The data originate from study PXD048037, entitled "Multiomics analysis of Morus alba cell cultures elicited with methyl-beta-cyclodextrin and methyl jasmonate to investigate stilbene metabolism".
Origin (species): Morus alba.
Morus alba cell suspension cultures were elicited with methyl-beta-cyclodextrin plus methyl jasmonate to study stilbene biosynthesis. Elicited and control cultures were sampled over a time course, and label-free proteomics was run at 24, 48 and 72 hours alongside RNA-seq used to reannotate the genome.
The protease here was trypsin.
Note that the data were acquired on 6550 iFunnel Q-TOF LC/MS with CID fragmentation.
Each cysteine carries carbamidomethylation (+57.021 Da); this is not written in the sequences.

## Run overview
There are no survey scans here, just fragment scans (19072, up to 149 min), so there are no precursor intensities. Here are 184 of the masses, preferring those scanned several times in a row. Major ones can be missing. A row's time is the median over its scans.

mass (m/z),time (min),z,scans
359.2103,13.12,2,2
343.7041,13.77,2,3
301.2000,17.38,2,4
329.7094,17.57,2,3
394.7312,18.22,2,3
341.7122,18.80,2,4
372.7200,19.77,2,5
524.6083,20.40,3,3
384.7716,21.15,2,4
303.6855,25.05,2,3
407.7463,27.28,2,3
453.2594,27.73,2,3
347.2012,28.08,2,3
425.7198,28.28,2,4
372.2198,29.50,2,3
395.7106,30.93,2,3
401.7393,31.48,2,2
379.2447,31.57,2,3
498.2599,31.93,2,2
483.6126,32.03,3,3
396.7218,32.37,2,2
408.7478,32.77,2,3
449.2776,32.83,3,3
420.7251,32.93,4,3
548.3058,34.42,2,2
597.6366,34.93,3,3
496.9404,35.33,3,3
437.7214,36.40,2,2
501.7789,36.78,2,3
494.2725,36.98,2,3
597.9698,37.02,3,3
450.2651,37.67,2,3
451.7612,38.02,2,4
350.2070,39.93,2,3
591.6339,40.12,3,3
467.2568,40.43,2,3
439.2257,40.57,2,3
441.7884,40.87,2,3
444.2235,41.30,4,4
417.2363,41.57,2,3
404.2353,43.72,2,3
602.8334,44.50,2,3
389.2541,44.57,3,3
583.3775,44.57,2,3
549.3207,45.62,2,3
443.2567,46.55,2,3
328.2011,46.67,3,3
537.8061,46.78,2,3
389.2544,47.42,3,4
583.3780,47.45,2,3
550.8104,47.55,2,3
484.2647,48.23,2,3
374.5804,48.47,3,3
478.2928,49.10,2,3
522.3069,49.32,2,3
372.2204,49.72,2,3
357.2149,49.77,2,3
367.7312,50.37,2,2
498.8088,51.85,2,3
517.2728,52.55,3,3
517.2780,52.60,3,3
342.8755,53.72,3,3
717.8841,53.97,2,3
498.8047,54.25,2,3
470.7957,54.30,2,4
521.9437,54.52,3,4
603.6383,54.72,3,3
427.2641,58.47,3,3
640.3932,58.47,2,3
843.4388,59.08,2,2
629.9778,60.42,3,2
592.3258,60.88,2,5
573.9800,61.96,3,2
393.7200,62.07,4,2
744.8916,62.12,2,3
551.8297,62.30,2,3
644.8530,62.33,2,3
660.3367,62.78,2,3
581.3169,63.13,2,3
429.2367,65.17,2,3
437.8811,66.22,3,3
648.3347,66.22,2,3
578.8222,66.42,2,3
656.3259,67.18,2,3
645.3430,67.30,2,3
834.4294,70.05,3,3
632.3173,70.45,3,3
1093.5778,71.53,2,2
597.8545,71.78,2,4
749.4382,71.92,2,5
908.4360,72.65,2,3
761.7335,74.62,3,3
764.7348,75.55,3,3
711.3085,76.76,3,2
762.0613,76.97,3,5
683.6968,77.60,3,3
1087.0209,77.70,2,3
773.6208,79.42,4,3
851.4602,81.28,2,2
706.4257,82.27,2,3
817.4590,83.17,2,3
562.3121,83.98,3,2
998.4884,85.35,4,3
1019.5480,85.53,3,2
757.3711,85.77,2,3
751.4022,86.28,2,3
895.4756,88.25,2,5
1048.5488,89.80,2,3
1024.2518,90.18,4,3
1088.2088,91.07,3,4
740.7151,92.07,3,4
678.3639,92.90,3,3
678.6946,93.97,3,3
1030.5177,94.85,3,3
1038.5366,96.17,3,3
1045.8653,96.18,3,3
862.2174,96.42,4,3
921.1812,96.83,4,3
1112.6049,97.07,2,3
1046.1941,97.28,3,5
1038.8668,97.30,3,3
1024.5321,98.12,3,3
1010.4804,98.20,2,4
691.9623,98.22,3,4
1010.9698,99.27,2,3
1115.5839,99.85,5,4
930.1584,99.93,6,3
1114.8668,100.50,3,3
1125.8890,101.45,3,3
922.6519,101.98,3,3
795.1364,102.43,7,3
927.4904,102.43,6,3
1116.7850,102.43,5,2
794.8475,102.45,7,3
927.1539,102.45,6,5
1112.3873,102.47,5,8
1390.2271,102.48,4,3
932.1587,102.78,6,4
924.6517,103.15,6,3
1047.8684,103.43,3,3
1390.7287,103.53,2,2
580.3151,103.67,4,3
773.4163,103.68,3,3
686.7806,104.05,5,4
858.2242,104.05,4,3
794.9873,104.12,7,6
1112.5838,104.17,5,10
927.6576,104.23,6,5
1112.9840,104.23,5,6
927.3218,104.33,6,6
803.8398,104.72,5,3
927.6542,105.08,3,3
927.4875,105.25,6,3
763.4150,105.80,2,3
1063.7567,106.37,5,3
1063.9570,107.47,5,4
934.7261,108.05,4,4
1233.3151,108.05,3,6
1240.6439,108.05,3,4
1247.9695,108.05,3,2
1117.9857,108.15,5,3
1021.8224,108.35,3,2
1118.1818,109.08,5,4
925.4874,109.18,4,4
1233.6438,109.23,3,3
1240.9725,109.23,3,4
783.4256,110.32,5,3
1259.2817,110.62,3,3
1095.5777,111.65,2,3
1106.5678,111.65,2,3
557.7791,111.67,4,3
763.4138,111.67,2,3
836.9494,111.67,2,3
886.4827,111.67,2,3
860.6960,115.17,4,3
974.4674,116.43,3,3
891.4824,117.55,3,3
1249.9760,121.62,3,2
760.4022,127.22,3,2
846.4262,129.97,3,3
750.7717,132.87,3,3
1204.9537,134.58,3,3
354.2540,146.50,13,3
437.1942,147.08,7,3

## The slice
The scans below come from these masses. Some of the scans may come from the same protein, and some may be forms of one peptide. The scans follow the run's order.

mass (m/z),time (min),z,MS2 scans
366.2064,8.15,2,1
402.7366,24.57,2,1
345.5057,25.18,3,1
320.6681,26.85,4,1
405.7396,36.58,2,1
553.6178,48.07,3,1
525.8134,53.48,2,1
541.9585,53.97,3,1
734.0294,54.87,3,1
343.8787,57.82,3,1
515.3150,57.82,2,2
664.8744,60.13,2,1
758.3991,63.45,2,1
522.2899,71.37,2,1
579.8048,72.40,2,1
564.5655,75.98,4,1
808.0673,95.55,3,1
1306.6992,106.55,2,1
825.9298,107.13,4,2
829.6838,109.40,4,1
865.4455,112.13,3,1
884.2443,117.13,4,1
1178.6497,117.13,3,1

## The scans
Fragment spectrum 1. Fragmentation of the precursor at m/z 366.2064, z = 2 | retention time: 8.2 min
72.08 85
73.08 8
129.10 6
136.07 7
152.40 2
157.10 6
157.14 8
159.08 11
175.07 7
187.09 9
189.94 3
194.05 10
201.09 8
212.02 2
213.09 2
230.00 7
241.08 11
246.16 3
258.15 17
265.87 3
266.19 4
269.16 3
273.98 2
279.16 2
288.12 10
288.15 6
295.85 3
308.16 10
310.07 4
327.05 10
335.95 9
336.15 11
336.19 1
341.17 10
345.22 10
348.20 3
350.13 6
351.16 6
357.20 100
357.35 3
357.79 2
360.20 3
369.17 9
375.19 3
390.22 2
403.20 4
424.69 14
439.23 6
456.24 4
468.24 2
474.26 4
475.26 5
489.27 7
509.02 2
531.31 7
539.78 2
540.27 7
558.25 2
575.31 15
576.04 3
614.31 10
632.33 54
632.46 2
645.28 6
Candidates, best first:
- VGTEVAR (95%)
Identified fragments: 246.16: y2 | 345.22: y3 | 474.26: y4 | 575.31: y5 | 632.33: y6 | 157.10: b2 | 279.16: y5-H2O 2+ | 308.16: y6-NH3 2+ | 468.24: b5-H2O | 129.10: a2 | 357.20: precursor-H2O 2+ | 159.08: GT internal | 288.12: GTE internal | 72.08: V immonium | 73.08: V immonium M+1

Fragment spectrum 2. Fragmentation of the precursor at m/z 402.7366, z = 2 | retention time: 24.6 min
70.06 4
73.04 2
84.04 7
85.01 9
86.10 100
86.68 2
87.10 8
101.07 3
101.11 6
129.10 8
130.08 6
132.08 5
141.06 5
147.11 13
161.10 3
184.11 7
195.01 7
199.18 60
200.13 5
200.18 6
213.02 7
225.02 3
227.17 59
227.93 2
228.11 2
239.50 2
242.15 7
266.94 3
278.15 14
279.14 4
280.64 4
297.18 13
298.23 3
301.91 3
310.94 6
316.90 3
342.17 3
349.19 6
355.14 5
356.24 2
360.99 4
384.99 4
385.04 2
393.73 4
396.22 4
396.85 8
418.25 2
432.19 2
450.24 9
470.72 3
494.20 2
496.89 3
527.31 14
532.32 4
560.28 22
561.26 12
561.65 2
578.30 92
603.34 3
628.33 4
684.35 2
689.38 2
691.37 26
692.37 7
Candidates, best first:
- LLQTAMK (99%)
Identified fragments: 147.11: y1 | 278.15: y2 | 349.19: y3 | 450.24: y4 | 578.30: y5 | 691.37: y6 | 227.17: b2 | 527.31: b5 | 129.10: y1-H2O | 560.28: y5-H2O | 561.26: y5-NH3 | 199.18: a2 | 393.73: precursor-H2O 2+ | 432.19: QTAM internal | 84.04: Q-NH3 immonium | 86.10: L/I immonium | 101.07: Q immonium | 101.11: K immonium

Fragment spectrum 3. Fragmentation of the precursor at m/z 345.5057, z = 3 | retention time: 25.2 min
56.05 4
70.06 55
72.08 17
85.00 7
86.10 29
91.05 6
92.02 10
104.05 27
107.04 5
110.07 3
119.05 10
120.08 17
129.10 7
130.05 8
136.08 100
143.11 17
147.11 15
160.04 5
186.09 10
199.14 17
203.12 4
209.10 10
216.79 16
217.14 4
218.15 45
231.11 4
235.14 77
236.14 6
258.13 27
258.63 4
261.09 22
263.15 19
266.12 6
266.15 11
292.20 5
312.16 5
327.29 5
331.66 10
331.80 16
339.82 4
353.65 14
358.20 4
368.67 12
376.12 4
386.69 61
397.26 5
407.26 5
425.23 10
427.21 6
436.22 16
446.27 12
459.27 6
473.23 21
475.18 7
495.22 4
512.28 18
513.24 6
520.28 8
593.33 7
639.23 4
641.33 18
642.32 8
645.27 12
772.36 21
Candidates, best first:
- YVMEDIHK (99%)
Identified fragments: 147.11: y1 | 397.26: y3 | 512.28: y4 | 641.33: y5 | 772.36: y6 | 386.69: y6 2+ | 436.22: y7 2+ | 312.16: y5-H2O 2+ | 235.14: a2 | 203.12: VM-CO internal | 231.11: VM internal | 261.09: ME internal | 376.12: MED internal | 72.08: V immonium | 86.10: L/I immonium | 104.05: M immonium | 110.07: H immonium | 136.08: Y immonium

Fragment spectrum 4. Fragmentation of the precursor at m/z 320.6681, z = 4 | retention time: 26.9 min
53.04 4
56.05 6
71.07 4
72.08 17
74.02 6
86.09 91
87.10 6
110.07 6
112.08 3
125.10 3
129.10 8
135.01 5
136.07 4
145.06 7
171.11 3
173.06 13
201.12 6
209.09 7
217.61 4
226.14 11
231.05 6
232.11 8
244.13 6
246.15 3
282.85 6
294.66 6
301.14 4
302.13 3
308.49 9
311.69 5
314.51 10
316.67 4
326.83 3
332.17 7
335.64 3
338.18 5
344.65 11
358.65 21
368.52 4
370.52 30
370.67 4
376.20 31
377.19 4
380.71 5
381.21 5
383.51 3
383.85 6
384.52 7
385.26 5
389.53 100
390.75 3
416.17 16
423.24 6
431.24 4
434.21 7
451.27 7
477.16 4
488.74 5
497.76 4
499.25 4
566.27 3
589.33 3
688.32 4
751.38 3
Candidates, best first:
- LGDKDYHLYR (98%)
Identified fragments: 338.18: y2 | 451.27: y3 | 226.14: y3 2+ | 294.66: y4 2+ | 751.38: y5 | 376.20: y5 2+ | 497.76: y7 2+ | 332.17: y7 3+ | 370.52: y8 3+ | 389.53: y9 3+ | 171.11: b2 | 173.06: GD internal | 86.09: L/I immonium | 136.07: Y immonium

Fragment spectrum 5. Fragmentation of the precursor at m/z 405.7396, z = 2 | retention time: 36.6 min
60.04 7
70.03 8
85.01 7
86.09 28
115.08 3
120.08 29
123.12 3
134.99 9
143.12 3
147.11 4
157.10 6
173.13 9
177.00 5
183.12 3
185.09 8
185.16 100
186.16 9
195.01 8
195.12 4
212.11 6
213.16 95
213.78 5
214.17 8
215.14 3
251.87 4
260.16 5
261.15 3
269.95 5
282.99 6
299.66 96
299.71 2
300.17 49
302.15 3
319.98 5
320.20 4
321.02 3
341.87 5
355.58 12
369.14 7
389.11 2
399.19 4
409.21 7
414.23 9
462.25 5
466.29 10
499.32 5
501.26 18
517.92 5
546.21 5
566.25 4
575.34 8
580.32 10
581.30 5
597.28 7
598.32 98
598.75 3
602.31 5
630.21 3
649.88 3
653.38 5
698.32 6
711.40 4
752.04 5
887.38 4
Candidates, best first:
- VIPEPQK (85%)
Identified fragments: 147.11: y1 | 501.26: y4 | 598.32: y5 | 299.66: y5 2+ | 711.40: y6 | 213.16: b2 | 581.30: y5-NH3 | 185.16: a2 | 86.09: L/I immonium

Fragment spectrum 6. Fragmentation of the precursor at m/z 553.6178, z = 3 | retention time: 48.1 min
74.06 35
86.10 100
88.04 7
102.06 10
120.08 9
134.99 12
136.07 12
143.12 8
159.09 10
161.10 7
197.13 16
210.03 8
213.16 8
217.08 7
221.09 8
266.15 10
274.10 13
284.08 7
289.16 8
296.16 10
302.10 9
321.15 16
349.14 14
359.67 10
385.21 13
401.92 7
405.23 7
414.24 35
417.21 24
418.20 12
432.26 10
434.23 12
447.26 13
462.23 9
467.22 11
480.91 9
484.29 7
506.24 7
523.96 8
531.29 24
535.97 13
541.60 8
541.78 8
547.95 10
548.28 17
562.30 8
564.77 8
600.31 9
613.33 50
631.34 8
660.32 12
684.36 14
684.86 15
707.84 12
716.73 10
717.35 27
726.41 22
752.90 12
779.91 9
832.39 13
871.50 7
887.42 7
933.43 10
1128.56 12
Candidates, best first:
- RIDVELTDGELENR (99%)
Identified fragments: 289.16: y2 | 418.20: y3 | 531.29: y4 | 266.15: y4 2+ | 660.32: y5 | 717.35: y6 | 832.39: y7 | 933.43: y8 | 467.22: y8 2+ | 484.29: b4 | 613.33: b5 | 726.41: b6 | 1128.56: b10 | 564.77: b10 2+ | 405.23: b7-H2O 2+ | 274.10: TDG internal | 74.06: T immonium | 86.10: L/I immonium | 102.06: E immonium

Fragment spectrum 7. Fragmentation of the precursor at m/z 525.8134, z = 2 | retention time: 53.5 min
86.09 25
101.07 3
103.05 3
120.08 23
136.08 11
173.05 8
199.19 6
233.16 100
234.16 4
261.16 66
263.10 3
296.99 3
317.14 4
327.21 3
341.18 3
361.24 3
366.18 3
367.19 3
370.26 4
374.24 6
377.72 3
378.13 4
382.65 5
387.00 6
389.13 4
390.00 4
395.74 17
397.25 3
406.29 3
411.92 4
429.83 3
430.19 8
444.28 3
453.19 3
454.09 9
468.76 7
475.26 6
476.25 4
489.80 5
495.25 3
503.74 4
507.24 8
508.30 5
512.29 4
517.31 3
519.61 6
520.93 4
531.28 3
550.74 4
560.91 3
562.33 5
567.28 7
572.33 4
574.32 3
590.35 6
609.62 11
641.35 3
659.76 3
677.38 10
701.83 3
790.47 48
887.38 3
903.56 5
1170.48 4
Candidates, best first:
- FILSTQITK (99%)
Identified fragments: 361.24: y3 | 590.35: y5 | 677.38: y6 | 790.47: y7 | 395.74: y7 2+ | 903.56: y8 | 261.16: b2 | 374.24: b3 | 562.33: b5 | 572.33: y5-H2O | 233.16: a2 | 86.09: L/I immonium | 120.08: F immonium

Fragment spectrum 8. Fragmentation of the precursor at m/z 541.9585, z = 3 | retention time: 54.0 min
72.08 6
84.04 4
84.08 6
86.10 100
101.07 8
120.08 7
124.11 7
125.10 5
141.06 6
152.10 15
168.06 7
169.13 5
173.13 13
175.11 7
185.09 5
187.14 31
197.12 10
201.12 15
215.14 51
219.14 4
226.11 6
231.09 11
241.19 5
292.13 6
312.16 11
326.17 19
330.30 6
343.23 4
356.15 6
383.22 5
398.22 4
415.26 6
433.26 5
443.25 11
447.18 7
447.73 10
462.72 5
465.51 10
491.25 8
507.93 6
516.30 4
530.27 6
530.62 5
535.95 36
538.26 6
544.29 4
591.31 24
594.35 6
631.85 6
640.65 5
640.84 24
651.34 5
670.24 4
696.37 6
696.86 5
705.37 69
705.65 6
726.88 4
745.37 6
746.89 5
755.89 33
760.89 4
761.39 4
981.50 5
Candidates, best first:
- LTEVTVSDKLESFR (99%)
Identified fragments: 538.26: y4 | 651.34: y5 | 447.73: y7 2+ | 981.50: y8 | 491.25: y8 2+ | 591.31: y10 2+ | 640.84: y11 2+ | 705.37: y12 2+ | 755.89: y13 2+ | 215.14: b2 | 443.25: b4 | 544.29: b5 | 631.85: y11-H2O 2+ | 696.37: y12-H2O 2+ | 696.86: y12-NH3 2+ | 746.89: y13-H2O 2+ | 326.17: b3-H2O | 187.14: a2 | 516.30: a5 | 535.95: precursor-H2O 3+ | 72.08: V immonium | 86.10: L/I immonium

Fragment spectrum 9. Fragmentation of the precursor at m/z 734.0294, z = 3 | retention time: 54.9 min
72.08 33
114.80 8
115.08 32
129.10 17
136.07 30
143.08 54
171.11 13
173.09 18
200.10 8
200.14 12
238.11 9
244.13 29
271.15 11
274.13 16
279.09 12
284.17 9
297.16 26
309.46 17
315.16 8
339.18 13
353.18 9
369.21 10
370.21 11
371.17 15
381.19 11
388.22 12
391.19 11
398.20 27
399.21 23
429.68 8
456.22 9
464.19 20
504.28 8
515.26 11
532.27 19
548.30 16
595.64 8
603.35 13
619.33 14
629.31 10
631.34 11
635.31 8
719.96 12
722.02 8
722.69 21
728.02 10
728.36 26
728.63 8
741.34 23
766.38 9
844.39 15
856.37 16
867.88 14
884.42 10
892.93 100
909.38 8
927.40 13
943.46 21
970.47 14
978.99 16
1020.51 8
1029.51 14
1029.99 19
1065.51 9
Candidates, best first:
- AATATPGTLYVQVADPNMDHK (90%)
Identified fragments: 284.17: y2 | 741.34: y6 | 371.17: y6 2+ | 856.37: y7 | 927.40: y8 | 844.39: y15 2+ | 892.93: y16 2+ | 943.46: y17 2+ | 978.99: y18 2+ | 1029.51: y19 2+ | 143.08: b2 | 244.13: b3 | 381.19: y3-H2O | 909.38: y8-H2O | 884.42: y16-NH3 2+ | 970.47: y18-NH3 2+ | 1020.51: y19-H2O 2+ | 297.16: b4-H2O | 398.20: b5-H2O | 115.08: a2 | 728.02: precursor-H2O 3+ | 728.36: precursor-NH3 3+ | 369.21: PGTL internal | 504.28: LYVQ internal | 631.34: PGTLYV internal | 72.08: V immonium | 136.07: Y immonium

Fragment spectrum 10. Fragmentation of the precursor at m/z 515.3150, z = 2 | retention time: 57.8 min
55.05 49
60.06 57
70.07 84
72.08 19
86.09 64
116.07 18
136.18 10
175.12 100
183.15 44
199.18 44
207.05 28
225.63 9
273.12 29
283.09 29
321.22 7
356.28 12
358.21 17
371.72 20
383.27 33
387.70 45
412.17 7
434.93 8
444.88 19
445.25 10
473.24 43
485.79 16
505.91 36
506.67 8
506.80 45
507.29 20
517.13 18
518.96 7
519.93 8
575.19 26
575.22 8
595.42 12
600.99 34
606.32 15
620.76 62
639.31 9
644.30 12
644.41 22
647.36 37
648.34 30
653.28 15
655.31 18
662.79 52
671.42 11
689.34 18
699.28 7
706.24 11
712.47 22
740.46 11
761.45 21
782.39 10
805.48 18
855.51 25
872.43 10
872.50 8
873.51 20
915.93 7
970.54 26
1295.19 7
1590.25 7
Candidates, best first:
- RLIPLFDR (65%)
Identified fragments: 175.12: y1 | 647.36: y5 | 873.51: y7 | 383.27: b3 | 855.51: b7 | 273.12: y2-NH3 | 371.72: y6-H2O 2+ | 506.80: precursor-NH3 2+ | 473.24: PLFD internal | 70.07: P immonium | 86.09: L/I immonium

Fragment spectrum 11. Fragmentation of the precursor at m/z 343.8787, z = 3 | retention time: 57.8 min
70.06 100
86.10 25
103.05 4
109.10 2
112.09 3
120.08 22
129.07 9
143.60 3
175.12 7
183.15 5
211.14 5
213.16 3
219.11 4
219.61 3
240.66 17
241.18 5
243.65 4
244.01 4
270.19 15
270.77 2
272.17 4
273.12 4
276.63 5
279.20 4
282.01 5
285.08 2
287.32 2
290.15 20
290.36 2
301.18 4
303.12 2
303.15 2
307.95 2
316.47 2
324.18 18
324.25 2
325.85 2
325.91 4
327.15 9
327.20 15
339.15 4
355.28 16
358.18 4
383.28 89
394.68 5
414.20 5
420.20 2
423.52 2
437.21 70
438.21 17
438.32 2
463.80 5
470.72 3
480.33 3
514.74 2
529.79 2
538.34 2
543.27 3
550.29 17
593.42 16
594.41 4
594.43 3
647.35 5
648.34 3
Candidates, best first:
- RLIPLFDR (99%)
Identified fragments: 175.12: y1 | 290.15: y2 | 437.21: y3 | 219.11: y3 2+ | 550.29: y4 | 647.35: y5 | 324.18: y5 2+ | 270.19: b2 | 383.28: b3 | 480.33: b4 | 240.66: b4 2+ | 593.42: b5 | 273.12: y2-NH3 | 355.28: a3 | 211.14: IP internal | 70.06: P immonium | 86.10: L/I immonium | 112.09: R-NH3 immonium | 120.08: F immonium

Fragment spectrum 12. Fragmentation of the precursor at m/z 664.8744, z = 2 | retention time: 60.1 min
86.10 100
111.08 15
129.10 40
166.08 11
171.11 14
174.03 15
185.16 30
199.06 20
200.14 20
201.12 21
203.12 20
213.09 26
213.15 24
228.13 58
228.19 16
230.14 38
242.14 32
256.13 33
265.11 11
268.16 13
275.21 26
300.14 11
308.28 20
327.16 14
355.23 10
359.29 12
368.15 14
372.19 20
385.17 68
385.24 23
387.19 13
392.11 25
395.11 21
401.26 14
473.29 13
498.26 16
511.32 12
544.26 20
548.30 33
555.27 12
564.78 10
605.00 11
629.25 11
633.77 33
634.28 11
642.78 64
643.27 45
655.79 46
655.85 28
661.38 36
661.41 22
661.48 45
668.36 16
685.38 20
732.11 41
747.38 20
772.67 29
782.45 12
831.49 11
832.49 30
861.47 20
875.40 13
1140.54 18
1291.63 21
Candidates, best first:
- [Formyl]-NIEIGIIGTDKK (85%)
Identified fragments: 275.21: y2 | 548.30: y5 | 661.38: y6 | 831.49: y8 | 256.13: b2 | 385.17: b3 | 498.26: b4 | 555.27: b5 | 668.36: b6 | 129.10: y1-H2O | 368.15: b3-NH3 | 228.13: a2 | 385.24: IIGT internal | 387.19: IGTD internal | 86.10: L/I immonium

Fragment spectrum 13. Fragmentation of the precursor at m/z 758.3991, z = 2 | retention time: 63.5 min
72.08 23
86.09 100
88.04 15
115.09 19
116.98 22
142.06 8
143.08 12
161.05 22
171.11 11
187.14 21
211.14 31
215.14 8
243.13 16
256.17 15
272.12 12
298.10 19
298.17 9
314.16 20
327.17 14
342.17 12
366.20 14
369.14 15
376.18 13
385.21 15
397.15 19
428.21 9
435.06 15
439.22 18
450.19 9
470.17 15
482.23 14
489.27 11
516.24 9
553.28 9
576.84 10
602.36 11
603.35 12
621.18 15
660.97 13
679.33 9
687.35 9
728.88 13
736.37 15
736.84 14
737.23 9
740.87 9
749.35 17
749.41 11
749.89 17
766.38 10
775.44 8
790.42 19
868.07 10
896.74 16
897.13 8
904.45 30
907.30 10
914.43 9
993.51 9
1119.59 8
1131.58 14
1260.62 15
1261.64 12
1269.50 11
Candidates, best first:
- AAIENLNGMLLNDK (99%)
Identified fragments: 376.18: y3 | 489.27: y4 | 602.36: y5 | 790.42: y7 | 904.45: y8 | 1131.58: y10 | 1260.62: y11 | 687.35: y12 2+ | 143.08: b2 | 256.17: b3 | 385.21: b4 | 914.43: b9 | 482.23: b5-NH3 | 766.38: b8-NH3 | 115.09: a2 | 749.89: precursor-NH3 2+ | 428.21: AIEN internal | 86.09: L/I immonium

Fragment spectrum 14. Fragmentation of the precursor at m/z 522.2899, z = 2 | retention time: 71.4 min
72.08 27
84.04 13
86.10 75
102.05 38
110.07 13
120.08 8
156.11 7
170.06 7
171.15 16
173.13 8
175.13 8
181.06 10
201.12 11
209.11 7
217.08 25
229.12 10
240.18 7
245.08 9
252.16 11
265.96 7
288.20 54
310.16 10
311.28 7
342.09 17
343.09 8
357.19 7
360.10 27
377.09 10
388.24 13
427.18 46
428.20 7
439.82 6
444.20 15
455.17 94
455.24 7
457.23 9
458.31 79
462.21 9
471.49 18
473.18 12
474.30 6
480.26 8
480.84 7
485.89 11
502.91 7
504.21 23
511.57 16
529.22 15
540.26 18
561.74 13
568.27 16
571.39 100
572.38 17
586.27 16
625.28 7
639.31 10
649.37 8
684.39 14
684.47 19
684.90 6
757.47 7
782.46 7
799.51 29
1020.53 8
Candidates, best first:
- EDDILGILR (90%)
- DEDILGILR (10%)
Identified fragments for the first candidate: 288.20: y2 | 458.31: y4 | 571.39: y5 | 684.47: y6 | 799.51: y7 | 245.08: b2 | 360.10: b3 | 473.18: b4 | 586.27: b5 | 342.09: b3-H2O | 455.17: b4-H2O | 568.27: b5-H2O | 625.28: b6-H2O | 217.08: a2 | 201.12: DI-CO internal | 229.12: DI internal | 457.23: DDIL internal | 84.04: E-H2O immonium | 86.10: L/I immonium

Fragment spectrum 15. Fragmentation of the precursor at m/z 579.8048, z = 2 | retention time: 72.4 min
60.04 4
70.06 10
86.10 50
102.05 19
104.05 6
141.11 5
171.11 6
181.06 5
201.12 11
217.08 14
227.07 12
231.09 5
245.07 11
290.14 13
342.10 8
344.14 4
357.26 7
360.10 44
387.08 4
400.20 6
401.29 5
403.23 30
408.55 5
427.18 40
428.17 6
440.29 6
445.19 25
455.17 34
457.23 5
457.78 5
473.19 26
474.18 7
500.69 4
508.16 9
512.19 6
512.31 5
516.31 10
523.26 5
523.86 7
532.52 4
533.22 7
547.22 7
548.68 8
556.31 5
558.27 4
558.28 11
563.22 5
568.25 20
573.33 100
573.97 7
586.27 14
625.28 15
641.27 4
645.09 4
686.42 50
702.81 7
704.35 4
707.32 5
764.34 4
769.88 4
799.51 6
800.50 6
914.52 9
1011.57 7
Compared with scan 14, this peptide measures about 115.03 Da heavier. Recurring here: that scan's b2, b3, b4 and b5. Moved by the same mass: scan 14's y2 to 403.23 (y3 here), y4 to 573.33 (y5 here), y5 to 686.42 (y6 here), y6 to 799.51 (y7 here), y7 to 914.52 (y8 here).
Candidates, best first:
- EDDILGILRD (99%)
Identified fragments: 290.14: y2 | 403.23: y3 | 516.31: y4 | 573.33: y5 | 686.42: y6 | 799.51: y7 | 914.52: y8 | 457.78: y8 2+ | 245.07: b2 | 360.10: b3 | 473.19: b4 | 586.27: b5 | 556.31: y5-NH3 | 227.07: b2-H2O | 455.17: b4-H2O | 568.25: b5-H2O | 625.28: b6-H2O | 102.05: a1 | 217.08: a2 | 445.19: a4 | 86.10: L/I immonium

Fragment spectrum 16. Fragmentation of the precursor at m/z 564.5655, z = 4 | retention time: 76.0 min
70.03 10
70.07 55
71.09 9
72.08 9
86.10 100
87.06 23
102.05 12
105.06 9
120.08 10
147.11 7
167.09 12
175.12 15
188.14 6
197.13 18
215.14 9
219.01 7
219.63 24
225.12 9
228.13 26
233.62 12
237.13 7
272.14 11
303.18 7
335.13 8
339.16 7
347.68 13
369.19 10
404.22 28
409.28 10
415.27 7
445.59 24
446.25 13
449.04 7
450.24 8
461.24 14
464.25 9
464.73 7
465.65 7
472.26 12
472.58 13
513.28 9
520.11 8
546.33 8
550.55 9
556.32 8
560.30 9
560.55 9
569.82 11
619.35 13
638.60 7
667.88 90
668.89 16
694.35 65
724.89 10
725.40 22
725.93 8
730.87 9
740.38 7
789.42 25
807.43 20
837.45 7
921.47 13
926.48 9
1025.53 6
Candidates, best first:
- DRPPVEINPVIVHPLEFAGR (99%)
Identified fragments: 175.12: y1 | 303.18: y3 | 450.24: y4 | 789.42: y7 | 926.48: y8 | 1025.53: y9 | 513.28: y9 2+ | 569.82: y10 2+ | 619.35: y11 2+ | 667.88: y12 2+ | 445.59: y12 3+ | 724.89: y13 2+ | 272.14: b2 | 369.19: b3 | 233.62: b4 2+ | 694.35: b6 | 347.68: b6 2+ | 807.43: b7 | 404.22: b7 2+ | 921.47: b8 | 461.24: b8 2+ | 837.45: y15-NH3 2+ | 339.16: b6-NH3 2+ | 725.40: b13-NH3 2+ | 560.30: precursor-NH3 4+ | 228.13: IN internal | 409.28: PVIV internal | 70.07: P immonium | 72.08: V immonium | 86.10: L/I immonium | 87.06: N immonium | 102.05: E immonium | 120.08: F immonium

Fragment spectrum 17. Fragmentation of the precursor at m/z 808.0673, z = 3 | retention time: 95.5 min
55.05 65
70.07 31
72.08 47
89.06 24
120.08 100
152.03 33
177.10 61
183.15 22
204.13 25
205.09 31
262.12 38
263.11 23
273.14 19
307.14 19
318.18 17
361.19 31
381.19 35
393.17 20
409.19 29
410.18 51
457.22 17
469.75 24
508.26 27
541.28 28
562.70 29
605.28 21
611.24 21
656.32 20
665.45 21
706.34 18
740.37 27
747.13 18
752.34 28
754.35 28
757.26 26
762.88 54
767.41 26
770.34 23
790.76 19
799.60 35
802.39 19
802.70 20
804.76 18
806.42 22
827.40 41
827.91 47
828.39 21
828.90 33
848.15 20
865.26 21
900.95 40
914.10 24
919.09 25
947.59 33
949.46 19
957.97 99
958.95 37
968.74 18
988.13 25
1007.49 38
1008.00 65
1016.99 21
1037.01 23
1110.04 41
Candidates, best first:
- GFGFVNFELTDDAAHAVEALNGK (90%)
Identified fragments: 204.13: y2 | 318.18: y3 | 706.34: y14 2+ | 762.88: y15 2+ | 827.40: y16 2+ | 900.95: y17 2+ | 957.97: y18 2+ | 1007.49: y19 2+ | 205.09: b2 | 262.12: b3 | 409.19: b4 | 508.26: b5 | 1110.04: b21 2+ | 949.46: y18-NH3 2+ | 605.28: b6-NH3 | 752.34: b7-NH3 | 177.10: a2 | 381.19: a4 | 802.39: precursor-NH3 3+ | 72.08: V immonium | 120.08: F immonium | 827.91: y16 2+ M+1

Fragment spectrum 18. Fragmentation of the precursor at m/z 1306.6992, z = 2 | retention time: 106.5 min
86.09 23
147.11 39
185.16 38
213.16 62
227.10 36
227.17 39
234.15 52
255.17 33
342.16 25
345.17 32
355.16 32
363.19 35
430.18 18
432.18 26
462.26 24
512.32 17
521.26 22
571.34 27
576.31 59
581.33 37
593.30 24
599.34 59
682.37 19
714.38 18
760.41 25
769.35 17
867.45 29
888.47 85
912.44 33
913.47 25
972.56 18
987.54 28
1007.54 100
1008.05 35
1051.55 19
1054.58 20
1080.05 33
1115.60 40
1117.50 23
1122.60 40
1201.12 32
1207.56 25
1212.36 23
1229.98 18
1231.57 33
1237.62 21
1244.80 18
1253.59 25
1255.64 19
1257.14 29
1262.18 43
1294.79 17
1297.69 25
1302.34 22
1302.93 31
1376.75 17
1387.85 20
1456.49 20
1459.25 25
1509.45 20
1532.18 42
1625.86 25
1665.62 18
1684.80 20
Candidates, best first:
- VILEGSPESPLDFIQVQIANVESK (99%)
Identified fragments: 147.11: y1 | 234.15: y2 | 363.19: y3 | 462.26: y4 | 576.31: y5 | 760.41: y7 | 888.47: y8 | 987.54: y9 | 1115.60: y10 | 1007.54: y18 2+ | 1257.14: y23 2+ | 213.16: b2 | 599.34: b6 | 1122.60: b11 | 1237.62: b12 | 1625.86: b15 | 345.17: y3-H2O | 581.33: b6-H2O | 185.16: a2 | 571.34: a6 | 1297.69: precursor-H2O 2+ | 227.17: IL internal | 714.38: PLDFIQ internal | 86.09: L/I immonium

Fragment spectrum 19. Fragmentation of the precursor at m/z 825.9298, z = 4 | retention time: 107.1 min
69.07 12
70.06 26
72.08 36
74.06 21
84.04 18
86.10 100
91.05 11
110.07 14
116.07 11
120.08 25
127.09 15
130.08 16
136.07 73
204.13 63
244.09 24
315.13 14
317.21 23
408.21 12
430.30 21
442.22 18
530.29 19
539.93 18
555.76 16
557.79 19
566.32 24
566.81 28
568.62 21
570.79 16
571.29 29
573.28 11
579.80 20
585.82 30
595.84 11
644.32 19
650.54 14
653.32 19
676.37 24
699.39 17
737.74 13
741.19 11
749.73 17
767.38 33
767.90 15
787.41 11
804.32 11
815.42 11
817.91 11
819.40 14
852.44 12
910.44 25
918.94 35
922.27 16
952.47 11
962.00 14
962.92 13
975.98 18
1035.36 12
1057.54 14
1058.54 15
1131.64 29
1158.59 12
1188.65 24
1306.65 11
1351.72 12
Candidates, best first: unassigned

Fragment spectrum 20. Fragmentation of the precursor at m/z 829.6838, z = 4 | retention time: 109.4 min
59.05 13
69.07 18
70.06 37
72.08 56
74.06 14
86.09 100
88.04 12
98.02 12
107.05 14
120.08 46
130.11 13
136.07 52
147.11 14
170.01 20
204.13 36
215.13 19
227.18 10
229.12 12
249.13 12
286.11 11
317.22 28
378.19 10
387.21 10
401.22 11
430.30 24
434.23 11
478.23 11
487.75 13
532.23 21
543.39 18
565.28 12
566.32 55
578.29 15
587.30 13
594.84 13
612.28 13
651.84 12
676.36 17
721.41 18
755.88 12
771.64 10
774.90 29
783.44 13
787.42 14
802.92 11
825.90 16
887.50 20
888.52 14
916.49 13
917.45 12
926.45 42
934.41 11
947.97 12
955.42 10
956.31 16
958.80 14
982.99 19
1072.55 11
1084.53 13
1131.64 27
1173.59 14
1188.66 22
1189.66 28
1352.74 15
Candidates, best first: not identified

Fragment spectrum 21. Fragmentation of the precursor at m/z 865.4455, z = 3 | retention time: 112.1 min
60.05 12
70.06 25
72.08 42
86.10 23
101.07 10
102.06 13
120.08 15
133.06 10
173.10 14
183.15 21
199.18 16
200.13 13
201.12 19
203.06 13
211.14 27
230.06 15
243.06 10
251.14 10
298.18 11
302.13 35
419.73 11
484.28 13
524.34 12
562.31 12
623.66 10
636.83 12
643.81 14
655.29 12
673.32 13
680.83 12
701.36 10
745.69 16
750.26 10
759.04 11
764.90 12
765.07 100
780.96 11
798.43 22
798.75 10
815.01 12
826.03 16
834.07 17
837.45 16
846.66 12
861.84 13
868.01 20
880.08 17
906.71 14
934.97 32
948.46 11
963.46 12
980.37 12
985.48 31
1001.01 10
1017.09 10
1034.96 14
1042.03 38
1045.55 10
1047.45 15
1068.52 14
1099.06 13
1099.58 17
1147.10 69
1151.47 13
Candidates, best first: none found

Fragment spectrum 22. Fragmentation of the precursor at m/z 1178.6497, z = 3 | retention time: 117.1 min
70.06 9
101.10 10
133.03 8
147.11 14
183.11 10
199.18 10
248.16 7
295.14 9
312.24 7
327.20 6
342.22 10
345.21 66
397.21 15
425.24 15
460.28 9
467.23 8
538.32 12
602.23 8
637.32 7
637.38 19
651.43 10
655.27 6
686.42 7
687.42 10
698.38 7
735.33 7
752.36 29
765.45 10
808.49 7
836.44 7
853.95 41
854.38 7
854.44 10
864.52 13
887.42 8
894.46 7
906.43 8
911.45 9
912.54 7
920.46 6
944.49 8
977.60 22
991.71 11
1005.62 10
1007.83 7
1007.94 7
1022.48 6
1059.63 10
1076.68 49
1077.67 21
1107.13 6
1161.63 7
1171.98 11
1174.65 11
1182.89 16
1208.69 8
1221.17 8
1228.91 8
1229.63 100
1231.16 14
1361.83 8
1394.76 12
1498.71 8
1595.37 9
Candidates, best first:
- VGLVAPIDVIVPPGNTGLDPSQTSFFQVLNIPTK (90%)
Identified fragments: 147.11: y1 | 248.16: y2 | 345.21: y3 | 912.54: y8 | 1059.63: y9 | 1394.76: y12 | 853.95: y15 2+ | 911.45: y16 2+ | 1229.63: y23 2+ | 765.45: b8 | 864.52: b9 | 977.60: b10 | 1076.68: b11 | 327.20: y3-H2O | 397.21: APID internal | 538.32: PIDVI internal | 70.06: P immonium

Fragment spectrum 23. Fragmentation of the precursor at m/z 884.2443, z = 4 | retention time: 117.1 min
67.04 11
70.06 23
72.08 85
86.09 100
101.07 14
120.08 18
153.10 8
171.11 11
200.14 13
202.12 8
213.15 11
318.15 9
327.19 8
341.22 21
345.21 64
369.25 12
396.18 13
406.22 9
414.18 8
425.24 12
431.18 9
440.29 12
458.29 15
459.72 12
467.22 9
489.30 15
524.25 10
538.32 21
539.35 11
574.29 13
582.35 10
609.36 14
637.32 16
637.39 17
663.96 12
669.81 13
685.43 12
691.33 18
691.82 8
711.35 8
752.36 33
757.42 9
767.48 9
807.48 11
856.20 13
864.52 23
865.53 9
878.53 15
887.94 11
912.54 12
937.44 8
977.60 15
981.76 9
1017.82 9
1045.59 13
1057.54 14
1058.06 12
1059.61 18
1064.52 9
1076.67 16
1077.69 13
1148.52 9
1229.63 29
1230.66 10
Same neutral mass as scan 22, in a different charge state and at about the same time. The peaks in common include scan 22's b9, b10, b11, y3, y8, y9 and y23 2+.
Candidates, best first:
- VGLVAPIDVIVPPGNTGLDPSQTSFFQVLNIPTK (90%)
Identified fragments: 345.21: y3 | 458.29: y4 | 685.43: y6 | 912.54: y8 | 1059.61: y9 | 1229.63: y23 2+ | 369.25: b4 | 440.29: b5 | 864.52: b9 | 977.60: b10 | 1076.67: b11 | 341.22: QVL internal | 425.24: PIDV internal | 524.25: PPGNTG internal | 538.32: PIDVI internal | 637.39: PIDVIV internal | 70.06: P immonium | 72.08: V immonium | 86.09: L/I immonium | 120.08: F immonium

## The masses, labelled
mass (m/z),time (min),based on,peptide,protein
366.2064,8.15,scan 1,VGTEVAR,D-3-phosphoglycerate dehydrogenase (W9RY65)
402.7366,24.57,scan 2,LLQTAMK,Endoglucanase (W9RC29)
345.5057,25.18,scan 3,YVMEDIHK,dihydroxy-acid dehydratase (W9R9B5)
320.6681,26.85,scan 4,LGDKDYHLYR,Protein groES (W9R2W1)
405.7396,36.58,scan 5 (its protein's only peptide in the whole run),VIPEPQK,non-specific serine/threonine protein kinase (W9RB25) (rests on one peptide)
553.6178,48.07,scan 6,RIDVELTDGELENR,dihydroxy-acid dehydratase (W9R9B5)
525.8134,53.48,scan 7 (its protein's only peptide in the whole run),FILSTQITK,Acylamino-acid-releasing enzyme N-terminal domain-containing protein (W9SFD6) (rests on one peptide)
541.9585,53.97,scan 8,LTEVTVSDKLESFR,Putative Xaa-Pro aminopeptidase P (W9RAY7)
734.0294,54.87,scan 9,AATATPGTLYVQVADPNMDHK,Endoglucanase (W9RC29)
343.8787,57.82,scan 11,RLIPLFDR,Protein groES (W9R2W1)
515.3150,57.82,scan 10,RLIPLFDR (uncertain),"Protein groES (W9R2W1), if the peptide is right"
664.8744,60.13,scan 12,[Formyl]-NIEIGIIGTDKK,Proteasome subunit alpha type (W9R4F2)
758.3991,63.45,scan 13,AAIENLNGMLLNDK,Polyadenylate-binding protein (W9QTQ3)
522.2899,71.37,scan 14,EDDILGILR,Protein groES (W9R2W1)
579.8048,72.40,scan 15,EDDILGILRD,Protein groES (W9R2W1)
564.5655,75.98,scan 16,DRPPVEINPVIVHPLEFAGR,Putative Xaa-Pro aminopeptidase P (W9RAY7)
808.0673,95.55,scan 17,GFGFVNFELTDDAAHAVEALNGK,Polyadenylate-binding protein (W9QTQ3)
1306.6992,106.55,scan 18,VILEGSPESPLDFIQVQIANVESK,D-3-phosphoglycerate dehydrogenase (W9RY65)
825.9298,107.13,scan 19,not assigned,-
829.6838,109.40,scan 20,not assigned,-
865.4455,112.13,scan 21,not assigned,-
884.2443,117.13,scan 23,VGLVAPIDVIVPPGNTGLDPSQTSFFQVLNIPTK,60S acidic ribosomal protein P0 (W9R644)
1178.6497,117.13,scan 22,VGLVAPIDVIVPPGNTGLDPSQTSFFQVLNIPTK,60S acidic ribosomal protein P0 (W9R644)

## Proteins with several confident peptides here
- Scans 1 and 18: 2 peptides of D-3-phosphoglycerate dehydrogenase (L484_027470, W9RY65, Morus notabilis). These scans cover residues 28-34 and 285-308 of its 420 residues.
- Scans 2 and 9: 2 peptides of Endoglucanase (L484_015352, W9RC29, Morus notabilis). These scans cover residues 132-152 and 204-210 of its 495 residues.
- Scans 3 and 6: 2 peptides of dihydroxy-acid dehydratase (L484_017928, W9R9B5, Morus notabilis). These scans cover residues 361-368 and 559-572 of its 606 residues.
- Scans 4, 11, 14 and 15: 4 peptides of Protein groES (L484_013551, W9R2W1, Morus notabilis). These scans cover residues 4-11 and 78-97 of its 97 residues. Scan 10 may belong here too.
- Scans 8 and 16: 2 peptides of Putative Xaa-Pro aminopeptidase P (L484_009039, W9RAY7, Morus notabilis). These scans cover residues 149-168 and 399-412 of its 660 residues.
- Scans 13 and 17: 2 peptides of Polyadenylate-binding protein (L484_007218, W9QTQ3, Morus notabilis). These scans cover residues 172-185 and 249-271 of its 647 residues.